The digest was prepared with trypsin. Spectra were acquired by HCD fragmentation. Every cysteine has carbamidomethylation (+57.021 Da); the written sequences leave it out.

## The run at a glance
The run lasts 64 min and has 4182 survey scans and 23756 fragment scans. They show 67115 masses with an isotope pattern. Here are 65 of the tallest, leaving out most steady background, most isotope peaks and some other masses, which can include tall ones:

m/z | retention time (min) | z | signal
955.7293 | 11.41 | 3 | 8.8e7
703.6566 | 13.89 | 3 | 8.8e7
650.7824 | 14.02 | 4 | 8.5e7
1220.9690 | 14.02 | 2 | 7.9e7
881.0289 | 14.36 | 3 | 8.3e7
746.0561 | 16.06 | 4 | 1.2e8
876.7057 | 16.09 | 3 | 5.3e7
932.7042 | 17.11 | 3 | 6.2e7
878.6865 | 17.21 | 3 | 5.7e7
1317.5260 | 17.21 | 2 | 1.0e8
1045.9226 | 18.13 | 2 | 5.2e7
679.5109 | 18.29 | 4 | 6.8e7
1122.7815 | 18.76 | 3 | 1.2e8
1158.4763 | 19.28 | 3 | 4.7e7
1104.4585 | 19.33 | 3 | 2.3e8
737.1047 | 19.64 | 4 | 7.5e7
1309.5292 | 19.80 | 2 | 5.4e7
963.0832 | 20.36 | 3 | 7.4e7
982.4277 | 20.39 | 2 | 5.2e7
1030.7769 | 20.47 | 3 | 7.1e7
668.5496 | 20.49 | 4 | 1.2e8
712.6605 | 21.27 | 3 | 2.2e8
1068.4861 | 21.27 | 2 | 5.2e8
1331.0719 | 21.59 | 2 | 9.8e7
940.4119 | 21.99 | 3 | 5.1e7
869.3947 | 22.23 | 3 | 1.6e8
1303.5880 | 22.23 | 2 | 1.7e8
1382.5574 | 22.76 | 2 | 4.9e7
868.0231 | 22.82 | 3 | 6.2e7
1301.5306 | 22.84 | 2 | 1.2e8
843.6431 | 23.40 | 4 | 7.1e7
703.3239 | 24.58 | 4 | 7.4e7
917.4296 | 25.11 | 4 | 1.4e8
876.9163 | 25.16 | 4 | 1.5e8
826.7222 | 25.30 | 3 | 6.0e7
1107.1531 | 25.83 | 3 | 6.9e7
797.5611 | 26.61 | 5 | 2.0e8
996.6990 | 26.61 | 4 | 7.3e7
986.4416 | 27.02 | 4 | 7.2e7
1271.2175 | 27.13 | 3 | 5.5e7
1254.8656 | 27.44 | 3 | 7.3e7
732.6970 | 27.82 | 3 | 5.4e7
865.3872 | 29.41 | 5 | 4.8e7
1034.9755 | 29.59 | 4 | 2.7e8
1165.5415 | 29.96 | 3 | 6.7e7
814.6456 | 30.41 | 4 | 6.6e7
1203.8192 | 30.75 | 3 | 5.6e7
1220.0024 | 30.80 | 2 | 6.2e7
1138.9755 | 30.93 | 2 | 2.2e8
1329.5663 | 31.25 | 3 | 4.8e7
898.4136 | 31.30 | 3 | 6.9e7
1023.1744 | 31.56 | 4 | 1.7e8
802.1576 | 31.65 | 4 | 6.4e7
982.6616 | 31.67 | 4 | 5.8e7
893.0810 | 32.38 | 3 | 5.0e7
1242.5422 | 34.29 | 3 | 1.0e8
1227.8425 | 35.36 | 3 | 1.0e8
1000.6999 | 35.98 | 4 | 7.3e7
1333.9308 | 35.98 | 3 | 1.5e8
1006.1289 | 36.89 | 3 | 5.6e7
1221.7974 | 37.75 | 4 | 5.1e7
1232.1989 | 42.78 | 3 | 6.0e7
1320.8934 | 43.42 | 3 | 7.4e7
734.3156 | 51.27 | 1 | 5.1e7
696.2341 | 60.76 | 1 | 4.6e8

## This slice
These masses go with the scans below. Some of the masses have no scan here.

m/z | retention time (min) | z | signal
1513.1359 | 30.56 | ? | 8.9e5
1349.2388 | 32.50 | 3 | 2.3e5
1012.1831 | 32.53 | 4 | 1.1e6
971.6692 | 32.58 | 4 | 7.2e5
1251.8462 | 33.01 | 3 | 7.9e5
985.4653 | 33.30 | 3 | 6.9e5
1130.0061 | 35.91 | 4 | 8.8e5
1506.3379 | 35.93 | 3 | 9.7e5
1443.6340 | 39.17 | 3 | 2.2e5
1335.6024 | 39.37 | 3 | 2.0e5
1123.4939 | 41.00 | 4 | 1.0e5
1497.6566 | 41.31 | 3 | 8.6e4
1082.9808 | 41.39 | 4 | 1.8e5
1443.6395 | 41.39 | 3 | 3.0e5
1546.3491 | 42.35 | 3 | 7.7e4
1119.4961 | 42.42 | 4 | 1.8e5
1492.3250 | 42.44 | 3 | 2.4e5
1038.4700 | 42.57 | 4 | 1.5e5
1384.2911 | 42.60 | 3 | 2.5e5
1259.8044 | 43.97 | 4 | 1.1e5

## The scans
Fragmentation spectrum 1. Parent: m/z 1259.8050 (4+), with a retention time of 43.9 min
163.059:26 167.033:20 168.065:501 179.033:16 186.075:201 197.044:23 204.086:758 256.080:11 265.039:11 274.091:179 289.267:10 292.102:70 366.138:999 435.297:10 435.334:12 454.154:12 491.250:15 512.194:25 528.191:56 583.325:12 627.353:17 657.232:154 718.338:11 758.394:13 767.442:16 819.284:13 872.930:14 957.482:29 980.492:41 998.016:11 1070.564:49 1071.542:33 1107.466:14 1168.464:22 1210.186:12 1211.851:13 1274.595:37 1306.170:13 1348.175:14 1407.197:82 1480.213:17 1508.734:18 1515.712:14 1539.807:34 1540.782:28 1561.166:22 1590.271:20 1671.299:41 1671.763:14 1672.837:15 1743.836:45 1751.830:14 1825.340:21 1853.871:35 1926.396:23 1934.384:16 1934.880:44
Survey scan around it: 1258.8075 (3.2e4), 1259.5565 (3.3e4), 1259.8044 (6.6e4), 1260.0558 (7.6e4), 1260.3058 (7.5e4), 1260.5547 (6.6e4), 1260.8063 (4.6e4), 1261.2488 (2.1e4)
Proposed peptide: MATPLLMQALPMGALPQGPMQN[+2424.8671]ATK as its M+1 isotope
Chance of being right: 0.90
Alternatives: -
Peak annotations:
1071.542	y10
1540.782	y15
627.353	b6
758.394	b7
957.482	b9
1070.564	b10
1539.807	b15
168.065	oxonium HexNAc-2H2O
186.075	oxonium HexNAc-H2O
204.086	oxonium HexNAc
274.091	oxonium NeuAc-H2O
292.102	oxonium NeuAc
366.138	oxonium HexHexNAc
512.194	oxonium HexHexNAcFuc
528.191	oxonium Hex2HexNAc
657.232	oxonium HexHexNAcNeuAc
1407.197	Y1++
1480.213	Y1+Fuc++
1508.734	Y2++
1751.830	Y5++
583.325	internal PLLMQ

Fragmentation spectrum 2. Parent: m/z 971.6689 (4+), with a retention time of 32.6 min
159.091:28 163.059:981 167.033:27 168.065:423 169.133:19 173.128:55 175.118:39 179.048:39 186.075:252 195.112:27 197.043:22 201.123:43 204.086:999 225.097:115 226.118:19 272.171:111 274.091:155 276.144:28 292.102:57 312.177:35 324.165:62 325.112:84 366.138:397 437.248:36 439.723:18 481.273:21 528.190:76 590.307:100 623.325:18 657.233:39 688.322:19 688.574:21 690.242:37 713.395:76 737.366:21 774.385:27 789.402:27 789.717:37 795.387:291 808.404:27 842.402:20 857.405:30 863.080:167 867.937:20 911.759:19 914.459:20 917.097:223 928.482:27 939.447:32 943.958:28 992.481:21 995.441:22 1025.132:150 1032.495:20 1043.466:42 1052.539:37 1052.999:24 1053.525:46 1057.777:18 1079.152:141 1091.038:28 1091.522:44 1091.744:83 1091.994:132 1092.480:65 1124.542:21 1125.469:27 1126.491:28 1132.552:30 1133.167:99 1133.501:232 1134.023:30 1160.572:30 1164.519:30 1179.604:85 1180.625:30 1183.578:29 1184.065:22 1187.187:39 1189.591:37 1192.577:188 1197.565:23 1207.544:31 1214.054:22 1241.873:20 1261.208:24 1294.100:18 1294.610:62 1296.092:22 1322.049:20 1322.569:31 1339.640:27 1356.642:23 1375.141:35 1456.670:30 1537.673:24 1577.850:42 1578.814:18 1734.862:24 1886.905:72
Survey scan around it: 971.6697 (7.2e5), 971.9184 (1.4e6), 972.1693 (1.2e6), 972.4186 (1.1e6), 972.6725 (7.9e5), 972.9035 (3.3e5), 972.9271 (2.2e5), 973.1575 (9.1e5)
Proposed peptide: HSVLWNAMIHPLCNM[+15.9949]TLK with an N-glycan of about 1703 Da, composition not settled
Chance of being right: 0.90
Alternatives: -
Peak annotations:
992.481	y8
225.097	b2
324.165	b3
437.248	b4
623.325	b5
737.366	b6
808.404	b7
939.447	b8
1052.539	b9
1189.591	b10
928.482	y8-CH4SO
1356.642	y11-NH3
168.065	oxonium HexNAc-2H2O
186.075	oxonium HexNAc-H2O
204.086	oxonium HexNAc
366.138	oxonium HexHexNAc
528.190	oxonium Hex2HexNAc
795.387	Y1+++
863.080	Y2+++
917.097	Y3+++
1025.132	Y5+++
1091.038	Y0++
1192.577	Y1++
1294.100	Y2++
1375.141	Y3++
159.091	imm W

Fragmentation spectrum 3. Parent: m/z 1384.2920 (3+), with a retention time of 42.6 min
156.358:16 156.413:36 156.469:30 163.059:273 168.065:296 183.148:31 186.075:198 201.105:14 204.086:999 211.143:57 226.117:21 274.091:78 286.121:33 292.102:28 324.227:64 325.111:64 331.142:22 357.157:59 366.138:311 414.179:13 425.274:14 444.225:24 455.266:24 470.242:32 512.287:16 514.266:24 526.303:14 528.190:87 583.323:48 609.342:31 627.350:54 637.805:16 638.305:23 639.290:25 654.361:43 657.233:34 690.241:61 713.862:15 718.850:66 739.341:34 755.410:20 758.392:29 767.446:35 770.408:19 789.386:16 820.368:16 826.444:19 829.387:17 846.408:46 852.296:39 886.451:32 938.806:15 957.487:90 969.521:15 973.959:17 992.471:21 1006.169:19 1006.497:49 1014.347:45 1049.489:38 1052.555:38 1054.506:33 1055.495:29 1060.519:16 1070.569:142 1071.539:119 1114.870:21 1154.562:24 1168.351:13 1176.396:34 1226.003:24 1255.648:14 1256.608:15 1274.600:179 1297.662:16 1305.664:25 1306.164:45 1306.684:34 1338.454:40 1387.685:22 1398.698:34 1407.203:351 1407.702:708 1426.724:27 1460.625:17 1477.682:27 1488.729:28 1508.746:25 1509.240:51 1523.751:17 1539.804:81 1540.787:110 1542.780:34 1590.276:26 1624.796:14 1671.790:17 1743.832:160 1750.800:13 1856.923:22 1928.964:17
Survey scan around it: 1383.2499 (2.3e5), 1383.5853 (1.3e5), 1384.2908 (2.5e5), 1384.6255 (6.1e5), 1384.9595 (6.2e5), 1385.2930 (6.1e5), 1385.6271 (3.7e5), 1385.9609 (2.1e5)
Proposed peptide: MATPLLMQALPMGALPQGPMQNATK, glycosylated (about 1541 Da of glycan, composition uncertain)
Chance of being right: 0.90
Alternatives: -
Peak annotations:
789.386	y7
846.408	y8
1071.539	y10
1255.648	y12
514.266	b5
627.350	b6
758.392	b7
886.451	b8
957.487	b9
1070.569	b10
1426.724	b14
1539.804	b15
829.387	y8-NH3
1054.506	y10-NH3
1523.751	y15-NH3
286.121	b3-H2O
609.342	b6-H2O
1052.555	b10-H2O
168.065	oxonium HexNAc-2H2O
186.075	oxonium HexNAc-H2O
204.086	oxonium HexNAc
366.138	oxonium HexHexNAc
528.190	oxonium Hex2HexNAc
1006.169	Y2+++
1305.664	Y0++
1407.203	Y1++
1508.746	Y2++
183.148	internal PL-CO
211.143	internal PL
226.117	internal PQ
324.227	internal PLL
331.142	internal MQA
357.157	internal PMQ
414.179	internal QGPM
425.274	internal TPLL
444.225	internal LMQA
455.266	internal PLLM
470.242	internal PMGAL
583.323	internal PLLMQ
639.290	internal PQGPMQ
654.361	internal PLLMQA
1006.497	Y2+++ iso1
1306.164	Y0++ iso1
1407.702	Y1++ iso1
1509.240	Y2++ iso1

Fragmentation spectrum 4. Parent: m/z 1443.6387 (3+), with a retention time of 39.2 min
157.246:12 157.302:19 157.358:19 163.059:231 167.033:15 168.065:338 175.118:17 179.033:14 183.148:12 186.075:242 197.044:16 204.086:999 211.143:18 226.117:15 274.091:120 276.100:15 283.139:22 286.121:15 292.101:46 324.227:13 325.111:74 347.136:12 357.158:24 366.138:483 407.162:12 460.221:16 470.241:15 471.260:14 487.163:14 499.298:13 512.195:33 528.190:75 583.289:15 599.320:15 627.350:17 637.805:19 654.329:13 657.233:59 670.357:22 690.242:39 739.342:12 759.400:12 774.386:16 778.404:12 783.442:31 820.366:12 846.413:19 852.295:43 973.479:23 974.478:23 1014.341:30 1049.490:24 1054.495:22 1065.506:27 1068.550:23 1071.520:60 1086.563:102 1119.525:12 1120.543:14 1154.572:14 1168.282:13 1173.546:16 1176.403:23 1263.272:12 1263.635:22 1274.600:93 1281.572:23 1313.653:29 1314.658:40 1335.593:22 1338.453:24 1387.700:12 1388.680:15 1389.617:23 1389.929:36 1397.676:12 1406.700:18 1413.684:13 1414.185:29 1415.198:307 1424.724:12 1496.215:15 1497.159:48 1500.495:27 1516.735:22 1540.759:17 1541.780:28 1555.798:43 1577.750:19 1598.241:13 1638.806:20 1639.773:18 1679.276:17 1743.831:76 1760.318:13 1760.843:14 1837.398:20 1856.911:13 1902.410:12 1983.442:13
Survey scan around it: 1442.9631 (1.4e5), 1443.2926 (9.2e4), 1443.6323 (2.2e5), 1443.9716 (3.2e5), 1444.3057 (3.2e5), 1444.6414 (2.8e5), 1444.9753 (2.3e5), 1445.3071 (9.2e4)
Proposed peptide: MATPLLM[+15.9949]QALPMGALPQGPMQNATK carrying about 1703 Da of N-glycan of unsettled composition
Chance of being right: 0.90
Alternatives: -
Peak annotations:
846.413	y8
974.478	y9
1071.520	y10
1540.759	y15
627.350	b6
774.386	b7
973.479	b9
1086.563	b10
1314.658	b12
1555.798	b15
1054.495	y10-NH3
286.121	b3-H2O
1068.550	b10-H2O
168.065	oxonium HexNAc-2H2O
186.075	oxonium HexNAc-H2O
204.086	oxonium HexNAc
366.138	oxonium HexHexNAc
528.190	oxonium Hex2HexNAc
1065.506	Y3+++
1119.525	Y4+++
1173.546	Y5+++
1313.653	Y0++
1415.198	Y1++
1516.735	Y2++
183.148	internal PL-CO
211.143	internal PL
226.117	internal PQ
276.100	internal M[+15.9949]Q
283.139	internal PQG
324.227	internal PLL
347.136	internal M[+15.9949]QA
357.158	internal PMQ
460.221	internal LM[+15.9949]QA
470.241	internal PMGAL
471.260	internal PLLM[+15.9949]
599.320	internal PLLM[+15.9949]Q
670.357	internal PLLM[+15.9949]QA

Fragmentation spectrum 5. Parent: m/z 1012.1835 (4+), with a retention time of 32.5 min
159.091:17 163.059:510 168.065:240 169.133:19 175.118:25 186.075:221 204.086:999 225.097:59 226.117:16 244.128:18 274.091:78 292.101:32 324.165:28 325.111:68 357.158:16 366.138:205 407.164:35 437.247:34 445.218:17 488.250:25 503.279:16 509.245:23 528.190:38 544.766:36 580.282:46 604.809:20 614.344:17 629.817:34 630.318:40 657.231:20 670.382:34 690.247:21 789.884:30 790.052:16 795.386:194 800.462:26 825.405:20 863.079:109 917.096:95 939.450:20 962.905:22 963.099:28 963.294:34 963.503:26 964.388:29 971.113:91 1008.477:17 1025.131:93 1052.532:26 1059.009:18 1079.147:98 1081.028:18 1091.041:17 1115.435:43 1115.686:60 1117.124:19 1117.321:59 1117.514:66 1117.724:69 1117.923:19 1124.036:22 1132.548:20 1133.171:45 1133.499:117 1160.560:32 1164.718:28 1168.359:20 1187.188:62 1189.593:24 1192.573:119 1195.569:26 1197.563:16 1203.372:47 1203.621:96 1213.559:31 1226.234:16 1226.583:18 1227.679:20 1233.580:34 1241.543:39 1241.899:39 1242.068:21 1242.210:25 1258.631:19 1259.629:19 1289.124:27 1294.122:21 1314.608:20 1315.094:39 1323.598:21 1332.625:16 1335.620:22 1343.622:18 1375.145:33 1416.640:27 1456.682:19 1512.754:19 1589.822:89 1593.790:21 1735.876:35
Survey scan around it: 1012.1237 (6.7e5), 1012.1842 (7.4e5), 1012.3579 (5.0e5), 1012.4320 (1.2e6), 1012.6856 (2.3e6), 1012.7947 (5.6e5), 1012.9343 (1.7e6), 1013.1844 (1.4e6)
Proposed peptide: HSVLWNAMIHPLCNM[+15.9949]TLK, glycosylated (about 1865 Da of glycan, composition uncertain)
Chance of being right: 0.90
Alternatives: -
Peak annotations:
225.097	b2
324.165	b3
437.247	b4
939.450	b8
1052.532	b9
1189.593	b10
168.065	oxonium HexNAc-2H2O
186.075	oxonium HexNAc-H2O
204.086	oxonium HexNAc
366.138	oxonium HexHexNAc
528.190	oxonium Hex2HexNAc
795.386	Y1+++
863.079	Y2+++
917.096	Y3+++
971.113	Y4+++
1025.131	Y5+++
1091.041	Y0++
1192.573	Y1++
1294.122	Y2++
1375.145	Y3++
159.091	imm W

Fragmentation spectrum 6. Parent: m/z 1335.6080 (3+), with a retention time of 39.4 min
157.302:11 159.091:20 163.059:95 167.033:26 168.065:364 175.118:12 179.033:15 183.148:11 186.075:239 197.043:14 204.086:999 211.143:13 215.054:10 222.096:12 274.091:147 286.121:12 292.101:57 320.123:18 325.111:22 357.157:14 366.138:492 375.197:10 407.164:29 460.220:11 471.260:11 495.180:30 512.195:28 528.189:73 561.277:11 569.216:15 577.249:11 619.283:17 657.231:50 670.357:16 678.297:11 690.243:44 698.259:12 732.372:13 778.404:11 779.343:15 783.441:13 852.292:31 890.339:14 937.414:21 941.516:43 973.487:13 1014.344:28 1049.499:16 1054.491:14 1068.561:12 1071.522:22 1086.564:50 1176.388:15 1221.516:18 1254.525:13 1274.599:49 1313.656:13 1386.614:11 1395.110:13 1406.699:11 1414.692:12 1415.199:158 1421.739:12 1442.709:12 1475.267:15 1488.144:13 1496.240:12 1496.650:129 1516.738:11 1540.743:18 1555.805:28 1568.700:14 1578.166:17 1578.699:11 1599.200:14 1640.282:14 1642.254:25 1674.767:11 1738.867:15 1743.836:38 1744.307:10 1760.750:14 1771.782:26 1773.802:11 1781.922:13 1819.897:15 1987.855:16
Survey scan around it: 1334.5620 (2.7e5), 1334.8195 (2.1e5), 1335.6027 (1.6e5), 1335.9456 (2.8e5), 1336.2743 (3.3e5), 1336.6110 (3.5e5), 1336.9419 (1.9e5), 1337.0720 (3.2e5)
Proposed peptide: no peptide assigned

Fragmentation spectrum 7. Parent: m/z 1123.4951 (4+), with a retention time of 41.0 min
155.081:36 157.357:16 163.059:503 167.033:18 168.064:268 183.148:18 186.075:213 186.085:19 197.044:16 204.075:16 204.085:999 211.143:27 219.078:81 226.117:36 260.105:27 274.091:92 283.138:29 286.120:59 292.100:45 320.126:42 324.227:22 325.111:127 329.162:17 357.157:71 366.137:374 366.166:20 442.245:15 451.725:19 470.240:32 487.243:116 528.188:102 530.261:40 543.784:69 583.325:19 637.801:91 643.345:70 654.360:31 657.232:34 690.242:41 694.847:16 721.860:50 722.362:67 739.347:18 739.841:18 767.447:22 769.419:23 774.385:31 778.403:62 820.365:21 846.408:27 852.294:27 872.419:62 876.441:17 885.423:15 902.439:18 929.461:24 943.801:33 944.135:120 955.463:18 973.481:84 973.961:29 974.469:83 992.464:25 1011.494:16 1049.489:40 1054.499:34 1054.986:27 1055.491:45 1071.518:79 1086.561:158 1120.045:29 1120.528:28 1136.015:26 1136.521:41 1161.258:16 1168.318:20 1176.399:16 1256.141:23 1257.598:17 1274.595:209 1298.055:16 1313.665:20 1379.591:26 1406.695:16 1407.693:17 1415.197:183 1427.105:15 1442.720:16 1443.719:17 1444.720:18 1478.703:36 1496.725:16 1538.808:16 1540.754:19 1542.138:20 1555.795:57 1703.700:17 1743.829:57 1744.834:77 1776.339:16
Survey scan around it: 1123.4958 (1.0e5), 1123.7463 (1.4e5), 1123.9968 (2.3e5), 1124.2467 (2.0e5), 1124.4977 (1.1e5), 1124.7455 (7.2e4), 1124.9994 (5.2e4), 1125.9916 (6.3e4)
Proposed peptide: M[+15.9949]ATPLLMQALPMGALPQGPMQNATK, glycosylated (about 1865 Da of glycan, composition uncertain)
Chance of being right: 0.90
Alternatives: -
Peak annotations:
846.408	y8
974.469	y9
1071.518	y10
722.362	y14++
1540.754	y15
219.078	b2
320.126	b3
530.261	b5
643.345	b6
774.385	b7
902.439	b8
973.481	b9
1086.561	b10
1442.720	b14
1555.795	b15
1054.499	y10-NH3
155.081	b2-CH4SO
885.423	b8-NH3
955.463	b9-H2O
168.064	oxonium HexNAc-2H2O
186.075	oxonium HexNAc-H2O
204.085	oxonium HexNAc
366.137	oxonium HexHexNAc
528.188	oxonium Hex2HexNAc
943.801	Y1+++
1011.494	Y2+++
1313.665	Y0++
1415.197	Y1++
183.148	internal PL-CO
186.085	internal QG
211.143	internal PL
226.117	internal PQ
260.105	internal MQ
283.138	internal PQG
286.120	internal PMG
324.227	internal PLL
357.157	internal PMQ
470.240	internal PMGAL
583.325	internal PLLMQ
654.360	internal PLLMQA
1443.719	b14 iso1
1444.720	b14 iso2

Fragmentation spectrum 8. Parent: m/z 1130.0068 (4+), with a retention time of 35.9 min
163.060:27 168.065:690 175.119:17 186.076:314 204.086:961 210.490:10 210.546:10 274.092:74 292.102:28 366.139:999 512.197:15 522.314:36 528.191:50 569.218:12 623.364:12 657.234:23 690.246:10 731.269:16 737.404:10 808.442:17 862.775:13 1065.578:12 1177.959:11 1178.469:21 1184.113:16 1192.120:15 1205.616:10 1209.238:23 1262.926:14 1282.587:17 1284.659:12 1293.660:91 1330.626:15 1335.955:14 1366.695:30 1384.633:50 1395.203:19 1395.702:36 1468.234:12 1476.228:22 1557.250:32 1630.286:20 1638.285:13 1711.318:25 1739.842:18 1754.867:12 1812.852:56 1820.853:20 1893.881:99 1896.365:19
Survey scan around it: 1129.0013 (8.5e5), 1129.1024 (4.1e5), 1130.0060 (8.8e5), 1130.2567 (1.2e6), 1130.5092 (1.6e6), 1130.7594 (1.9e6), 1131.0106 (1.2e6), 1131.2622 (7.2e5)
Proposed peptide: LGLSFNSISAVDNGSLANTPHLR carrying about 2134 Da of N-glycan of unsettled composition
Chance of being right: 0.90
Alternatives: -
Peak annotations:
175.119	y1
522.314	y4
623.364	y5
737.404	y6
808.442	y7
1065.578	y10
168.065	oxonium HexNAc-2H2O
186.076	oxonium HexNAc-H2O
204.086	oxonium HexNAc
366.139	oxonium HexHexNAc
512.197	oxonium HexHexNAcFuc
528.191	oxonium Hex2HexNAc
862.775	Y1+++
1192.120	Y0++
1293.660	Y1++
1366.695	Y1+Fuc++
1395.203	Y2++
1468.234	Y2+Fuc++
1476.228	Y3++
1557.250	Y4++
1638.285	Y5++
1395.702	Y2++ iso1

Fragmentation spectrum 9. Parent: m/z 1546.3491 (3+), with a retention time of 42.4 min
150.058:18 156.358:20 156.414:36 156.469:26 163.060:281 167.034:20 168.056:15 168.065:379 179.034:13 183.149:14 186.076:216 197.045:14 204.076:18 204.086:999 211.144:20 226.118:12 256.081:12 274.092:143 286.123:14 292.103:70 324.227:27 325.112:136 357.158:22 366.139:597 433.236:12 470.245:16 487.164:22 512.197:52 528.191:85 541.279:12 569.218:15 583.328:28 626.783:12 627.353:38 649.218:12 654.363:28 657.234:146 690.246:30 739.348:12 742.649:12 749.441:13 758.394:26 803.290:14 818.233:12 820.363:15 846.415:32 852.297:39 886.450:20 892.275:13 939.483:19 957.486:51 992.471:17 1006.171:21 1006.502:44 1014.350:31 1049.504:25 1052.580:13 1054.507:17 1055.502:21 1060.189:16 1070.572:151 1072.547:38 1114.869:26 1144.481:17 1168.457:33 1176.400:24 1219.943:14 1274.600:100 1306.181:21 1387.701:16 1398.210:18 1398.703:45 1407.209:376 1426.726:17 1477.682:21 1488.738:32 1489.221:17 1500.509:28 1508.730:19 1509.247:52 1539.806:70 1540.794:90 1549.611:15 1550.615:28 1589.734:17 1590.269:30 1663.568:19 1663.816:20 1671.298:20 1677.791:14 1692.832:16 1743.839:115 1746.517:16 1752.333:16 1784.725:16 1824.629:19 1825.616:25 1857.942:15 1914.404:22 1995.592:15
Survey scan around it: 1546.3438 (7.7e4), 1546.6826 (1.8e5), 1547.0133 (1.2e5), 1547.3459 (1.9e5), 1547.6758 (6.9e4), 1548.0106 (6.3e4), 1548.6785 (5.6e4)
Proposed peptide: MATPLLMQALPMGALPQGPMQNATK carrying about 2027 Da of N-glycan of unsettled composition
Chance of being right: 0.90
Alternatives: -
Peak annotations:
433.236	y4
846.415	y8
627.353	b6
758.394	b7
886.450	b8
957.486	b9
1070.572	b10
1426.726	b14
1539.806	b15
1054.507	y10-NH3
286.123	b3-H2O
939.483	b9-H2O
168.065	oxonium HexNAc-2H2O
186.076	oxonium HexNAc-H2O
204.086	oxonium HexNAc
366.139	oxonium HexHexNAc
528.191	oxonium Hex2HexNAc
1006.171	Y2+++
1060.189	Y3+++
1407.209	Y1++
1508.730	Y2++
183.149	internal PL-CO
211.144	internal PL
226.118	internal PQ
324.227	internal PLL
357.158	internal PMQ
470.245	internal PMGAL
583.328	internal PLLMQ
654.363	internal PLLMQA
1006.502	Y2+++ iso1
1055.502	y10-NH3 iso1

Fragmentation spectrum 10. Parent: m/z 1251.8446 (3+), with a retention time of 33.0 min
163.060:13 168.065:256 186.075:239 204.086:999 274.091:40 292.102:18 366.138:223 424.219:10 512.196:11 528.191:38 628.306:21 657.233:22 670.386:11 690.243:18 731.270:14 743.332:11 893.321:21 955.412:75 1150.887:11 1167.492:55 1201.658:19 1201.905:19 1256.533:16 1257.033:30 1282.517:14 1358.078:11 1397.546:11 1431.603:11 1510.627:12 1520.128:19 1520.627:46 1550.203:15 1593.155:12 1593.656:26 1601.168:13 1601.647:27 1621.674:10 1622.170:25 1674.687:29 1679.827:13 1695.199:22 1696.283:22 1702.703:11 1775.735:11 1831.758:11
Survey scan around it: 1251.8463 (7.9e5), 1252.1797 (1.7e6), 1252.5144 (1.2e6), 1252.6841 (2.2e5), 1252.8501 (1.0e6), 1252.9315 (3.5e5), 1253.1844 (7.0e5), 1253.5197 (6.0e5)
Proposed peptide: NVTYGTYLDDPDPDDGFNYK with an N-glycan of about 1445 Da, composition not settled
Chance of being right: 0.90
Alternatives: -
Peak annotations:
424.219	y3
628.306	y5
743.332	y6
955.412	y8
1167.492	y10
1282.517	y11
1397.546	y12
1510.627	y13
1831.758	y16
168.065	oxonium HexNAc-2H2O
186.075	oxonium HexNAc-H2O
204.086	oxonium HexNAc
366.138	oxonium HexHexNAc
512.196	oxonium HexHexNAcFuc
528.191	oxonium Hex2HexNAc
1256.533	Y1++
1358.078	Y2++
1520.128	Y4++
1257.033	Y1++ iso1
1520.627	Y4++ iso1

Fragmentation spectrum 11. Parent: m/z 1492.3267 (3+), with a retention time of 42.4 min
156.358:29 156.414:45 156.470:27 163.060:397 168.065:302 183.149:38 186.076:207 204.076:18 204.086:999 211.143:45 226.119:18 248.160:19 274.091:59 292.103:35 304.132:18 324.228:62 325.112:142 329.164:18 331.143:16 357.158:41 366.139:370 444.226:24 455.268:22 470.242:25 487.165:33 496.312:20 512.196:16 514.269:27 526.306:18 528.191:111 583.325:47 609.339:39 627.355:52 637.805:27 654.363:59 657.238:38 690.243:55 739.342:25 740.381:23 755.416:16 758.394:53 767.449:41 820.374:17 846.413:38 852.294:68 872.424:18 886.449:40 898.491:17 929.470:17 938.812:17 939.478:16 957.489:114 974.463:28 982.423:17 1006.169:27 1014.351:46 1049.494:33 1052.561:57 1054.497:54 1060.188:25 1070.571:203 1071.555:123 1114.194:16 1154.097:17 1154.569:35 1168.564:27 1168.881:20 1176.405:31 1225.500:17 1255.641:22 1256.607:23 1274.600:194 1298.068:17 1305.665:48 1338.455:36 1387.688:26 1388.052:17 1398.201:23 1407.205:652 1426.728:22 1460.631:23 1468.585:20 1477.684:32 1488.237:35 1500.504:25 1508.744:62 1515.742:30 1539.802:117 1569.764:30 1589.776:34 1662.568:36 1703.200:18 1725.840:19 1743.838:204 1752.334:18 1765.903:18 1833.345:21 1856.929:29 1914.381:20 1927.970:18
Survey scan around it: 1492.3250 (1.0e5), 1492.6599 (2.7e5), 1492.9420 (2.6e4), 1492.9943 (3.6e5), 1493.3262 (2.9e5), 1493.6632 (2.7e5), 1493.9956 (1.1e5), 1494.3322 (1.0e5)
Proposed peptide: MATPLLMQALPMGALPQGPMQNATK with an N-glycan of about 1865 Da, composition not settled
Chance of being right: 0.90
Alternatives: -
Peak annotations:
248.160	y2
846.413	y8
974.463	y9
1255.641	y12
1154.097	y22++
304.132	b3
514.269	b5
627.355	b6
758.394	b7
886.449	b8
957.489	b9
1070.571	b10
1426.728	b14
1539.802	b15
1054.497	y10-NH3
609.339	b6-H2O
740.381	b7-H2O
939.478	b9-H2O
1052.561	b10-H2O
168.065	oxonium HexNAc-2H2O
186.076	oxonium HexNAc-H2O
204.086	oxonium HexNAc
366.139	oxonium HexHexNAc
528.191	oxonium Hex2HexNAc
1006.169	Y2+++
1060.188	Y3+++
1114.194	Y4+++
1305.665	Y0++
1407.205	Y1++
1508.744	Y2++
1589.776	Y3++
183.149	internal PL-CO
211.143	internal PL
226.119	internal PQ
324.228	internal PLL
331.143	internal MQA
357.158	internal PMQ
444.226	internal LMQA
455.268	internal PLLM
470.242	internal PMGAL
583.325	internal PLLMQ
654.363	internal PLLMQA

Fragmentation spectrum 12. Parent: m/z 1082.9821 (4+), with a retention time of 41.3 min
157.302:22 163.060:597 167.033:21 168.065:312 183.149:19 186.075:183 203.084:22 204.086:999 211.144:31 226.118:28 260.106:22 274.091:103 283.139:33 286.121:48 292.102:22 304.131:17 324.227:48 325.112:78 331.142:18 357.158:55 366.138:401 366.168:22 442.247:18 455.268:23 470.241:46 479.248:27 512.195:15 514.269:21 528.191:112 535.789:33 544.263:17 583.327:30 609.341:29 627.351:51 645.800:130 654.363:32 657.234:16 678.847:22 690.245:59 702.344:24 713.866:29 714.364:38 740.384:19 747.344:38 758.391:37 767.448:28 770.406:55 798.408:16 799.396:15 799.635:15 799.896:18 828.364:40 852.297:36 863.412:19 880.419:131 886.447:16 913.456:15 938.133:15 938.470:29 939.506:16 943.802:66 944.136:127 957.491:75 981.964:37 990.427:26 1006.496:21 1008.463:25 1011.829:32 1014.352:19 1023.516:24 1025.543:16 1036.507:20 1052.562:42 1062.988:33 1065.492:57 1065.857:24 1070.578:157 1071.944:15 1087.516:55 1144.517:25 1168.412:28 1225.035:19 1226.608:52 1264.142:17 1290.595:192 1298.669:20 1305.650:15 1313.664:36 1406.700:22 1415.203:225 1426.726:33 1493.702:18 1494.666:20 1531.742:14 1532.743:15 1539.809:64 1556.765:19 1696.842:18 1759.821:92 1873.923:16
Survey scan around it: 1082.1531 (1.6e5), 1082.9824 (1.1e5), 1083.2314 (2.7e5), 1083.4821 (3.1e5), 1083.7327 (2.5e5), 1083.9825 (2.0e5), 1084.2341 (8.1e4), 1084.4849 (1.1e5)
Proposed peptide: MATPLLMQALPMGALPQGPM[+15.9949]QNATK with an N-glycan of about 1703 Da, composition not settled
Chance of being right: 0.90
Alternatives: -
Peak annotations:
1087.516	y10
544.263	y10++
1556.765	y15
203.084	b2
304.131	b3
514.269	b5
627.351	b6
758.391	b7
886.447	b8
957.491	b9
1070.578	b10
1298.669	b12
1426.726	b14
1539.809	b15
798.408	y8-CH4SO
1023.516	y10-CH4SO
286.121	b3-H2O
609.341	b6-H2O
740.384	b7-H2O
1052.562	b10-H2O
168.065	oxonium HexNAc-2H2O
186.075	oxonium HexNAc-H2O
204.086	oxonium HexNAc
366.138	oxonium HexHexNAc
528.191	oxonium Hex2HexNAc
799.396	Y3++++
880.419	Y5++++
943.802	Y1+++
1313.664	Y0++
1415.203	Y1++
1759.821	Y5++
183.149	internal PL-CO
211.144	internal PL
226.118	internal PQ
260.106	internal MQ
283.139	internal PQG
324.227	internal PLL
331.142	internal MQA
357.158	internal PMGA
455.268	internal PLLM
470.241	internal PMGAL
583.327	internal PLLMQ
654.363	internal PLLMQA
944.136	Y1+++ iso1

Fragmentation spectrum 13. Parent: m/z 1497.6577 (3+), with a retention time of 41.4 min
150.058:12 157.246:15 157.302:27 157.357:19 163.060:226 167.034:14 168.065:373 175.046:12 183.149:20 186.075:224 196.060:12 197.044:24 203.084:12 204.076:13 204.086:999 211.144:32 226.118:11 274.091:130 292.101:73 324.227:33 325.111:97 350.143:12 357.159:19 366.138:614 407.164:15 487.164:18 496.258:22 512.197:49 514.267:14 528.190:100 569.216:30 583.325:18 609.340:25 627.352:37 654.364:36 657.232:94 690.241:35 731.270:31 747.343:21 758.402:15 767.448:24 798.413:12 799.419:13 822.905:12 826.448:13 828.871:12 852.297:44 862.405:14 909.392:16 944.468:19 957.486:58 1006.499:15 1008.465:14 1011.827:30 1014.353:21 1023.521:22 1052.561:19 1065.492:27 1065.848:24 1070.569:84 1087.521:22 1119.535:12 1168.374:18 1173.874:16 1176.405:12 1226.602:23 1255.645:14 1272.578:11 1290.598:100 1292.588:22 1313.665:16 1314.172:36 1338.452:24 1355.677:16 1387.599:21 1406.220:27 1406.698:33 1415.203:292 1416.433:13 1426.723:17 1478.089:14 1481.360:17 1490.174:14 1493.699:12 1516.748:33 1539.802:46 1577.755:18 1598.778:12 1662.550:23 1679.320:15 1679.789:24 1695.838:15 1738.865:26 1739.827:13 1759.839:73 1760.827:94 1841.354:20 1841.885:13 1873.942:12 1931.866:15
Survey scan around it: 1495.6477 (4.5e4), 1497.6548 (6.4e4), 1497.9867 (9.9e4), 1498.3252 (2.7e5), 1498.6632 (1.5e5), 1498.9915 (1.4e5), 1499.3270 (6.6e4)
Proposed peptide: MATPLLMQALPMGALPQGPM[+15.9949]QNATK plus an N-glycan near 1865 Da; its composition is open
Chance of being right: 0.90
Alternatives: -
Peak annotations:
862.405	y8
1087.521	y10
203.084	b2
514.267	b5
627.352	b6
957.486	b9
1070.569	b10
1355.677	b13
1426.723	b14
1539.802	b15
798.413	y8-CH4SO
1023.521	y10-CH4SO
496.258	b5-H2O
609.340	b6-H2O
1052.561	b10-H2O
168.065	oxonium HexNAc-2H2O
186.075	oxonium HexNAc-H2O
204.086	oxonium HexNAc
366.138	oxonium HexHexNAc
528.190	oxonium Hex2HexNAc
1119.535	Y4+++
1313.665	Y0++
1415.203	Y1++
1516.748	Y2++
183.149	internal PL-CO
211.144	internal PL
226.118	internal PQ
324.227	internal PLL
357.159	internal PMGA
583.325	internal PLLMQ
654.364	internal PLLMQA
1314.172	Y0++ iso1

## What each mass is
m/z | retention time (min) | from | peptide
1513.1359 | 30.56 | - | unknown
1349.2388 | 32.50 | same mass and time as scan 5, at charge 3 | HSVLWNAMIHPLCNM[+15.9949]TLK plus an N-glycan near 1865 Da; its composition is open
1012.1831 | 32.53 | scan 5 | HSVLWNAMIHPLCNM[+15.9949]TLK with an N-glycan of about 1865 Da, composition not settled
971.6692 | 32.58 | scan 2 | HSVLWNAMIHPLCNM[+15.9949]TLK, glycosylated (about 1703 Da of glycan, composition uncertain)
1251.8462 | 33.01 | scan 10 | NVTYGTYLDDPDPDDGFNYK with an N-glycan of about 1445 Da, composition not settled
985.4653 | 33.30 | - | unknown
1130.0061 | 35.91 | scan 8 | LGLSFNSISAVDNGSLANTPHLR with an N-glycan of about 2134 Da, composition not settled
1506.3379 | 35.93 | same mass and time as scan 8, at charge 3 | LGLSFNSISAVDNGSLANTPHLR, glycosylated (about 2134 Da of glycan, composition uncertain)
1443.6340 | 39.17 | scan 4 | MATPLLM[+15.9949]QALPMGALPQGPMQNATK, glycosylated (about 1703 Da of glycan, composition uncertain)
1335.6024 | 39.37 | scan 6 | unknown
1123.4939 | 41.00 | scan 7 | M[+15.9949]ATPLLMQALPMGALPQGPMQNATK with an N-glycan of about 1865 Da, composition not settled
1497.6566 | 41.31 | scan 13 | MATPLLMQALPMGALPQGPM[+15.9949]QNATK carrying about 1865 Da of N-glycan of unsettled composition
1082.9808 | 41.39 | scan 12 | MATPLLMQALPMGALPQGPM[+15.9949]QNATK carrying about 1703 Da of N-glycan of unsettled composition
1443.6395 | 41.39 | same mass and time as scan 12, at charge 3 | MATPLLMQALPMGALPQGPM[+15.9949]QNATK with an N-glycan of about 1703 Da, composition not settled
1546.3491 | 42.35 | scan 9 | MATPLLMQALPMGALPQGPMQNATK, glycosylated (about 2027 Da of glycan, composition uncertain)
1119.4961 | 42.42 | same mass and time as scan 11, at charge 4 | MATPLLMQALPMGALPQGPMQNATK, glycosylated (about 1865 Da of glycan, composition uncertain)
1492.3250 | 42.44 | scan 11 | MATPLLMQALPMGALPQGPMQNATK plus an N-glycan near 1865 Da; its composition is open
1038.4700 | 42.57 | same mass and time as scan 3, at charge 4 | MATPLLMQALPMGALPQGPMQNATK carrying about 1541 Da of N-glycan of unsettled composition
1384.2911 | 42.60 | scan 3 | MATPLLMQALPMGALPQGPMQNATK with an N-glycan of about 1541 Da, composition not settled
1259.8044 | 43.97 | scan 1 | MATPLLMQALPMGALPQGPMQN[+2424.8671]ATK as its M+1 isotope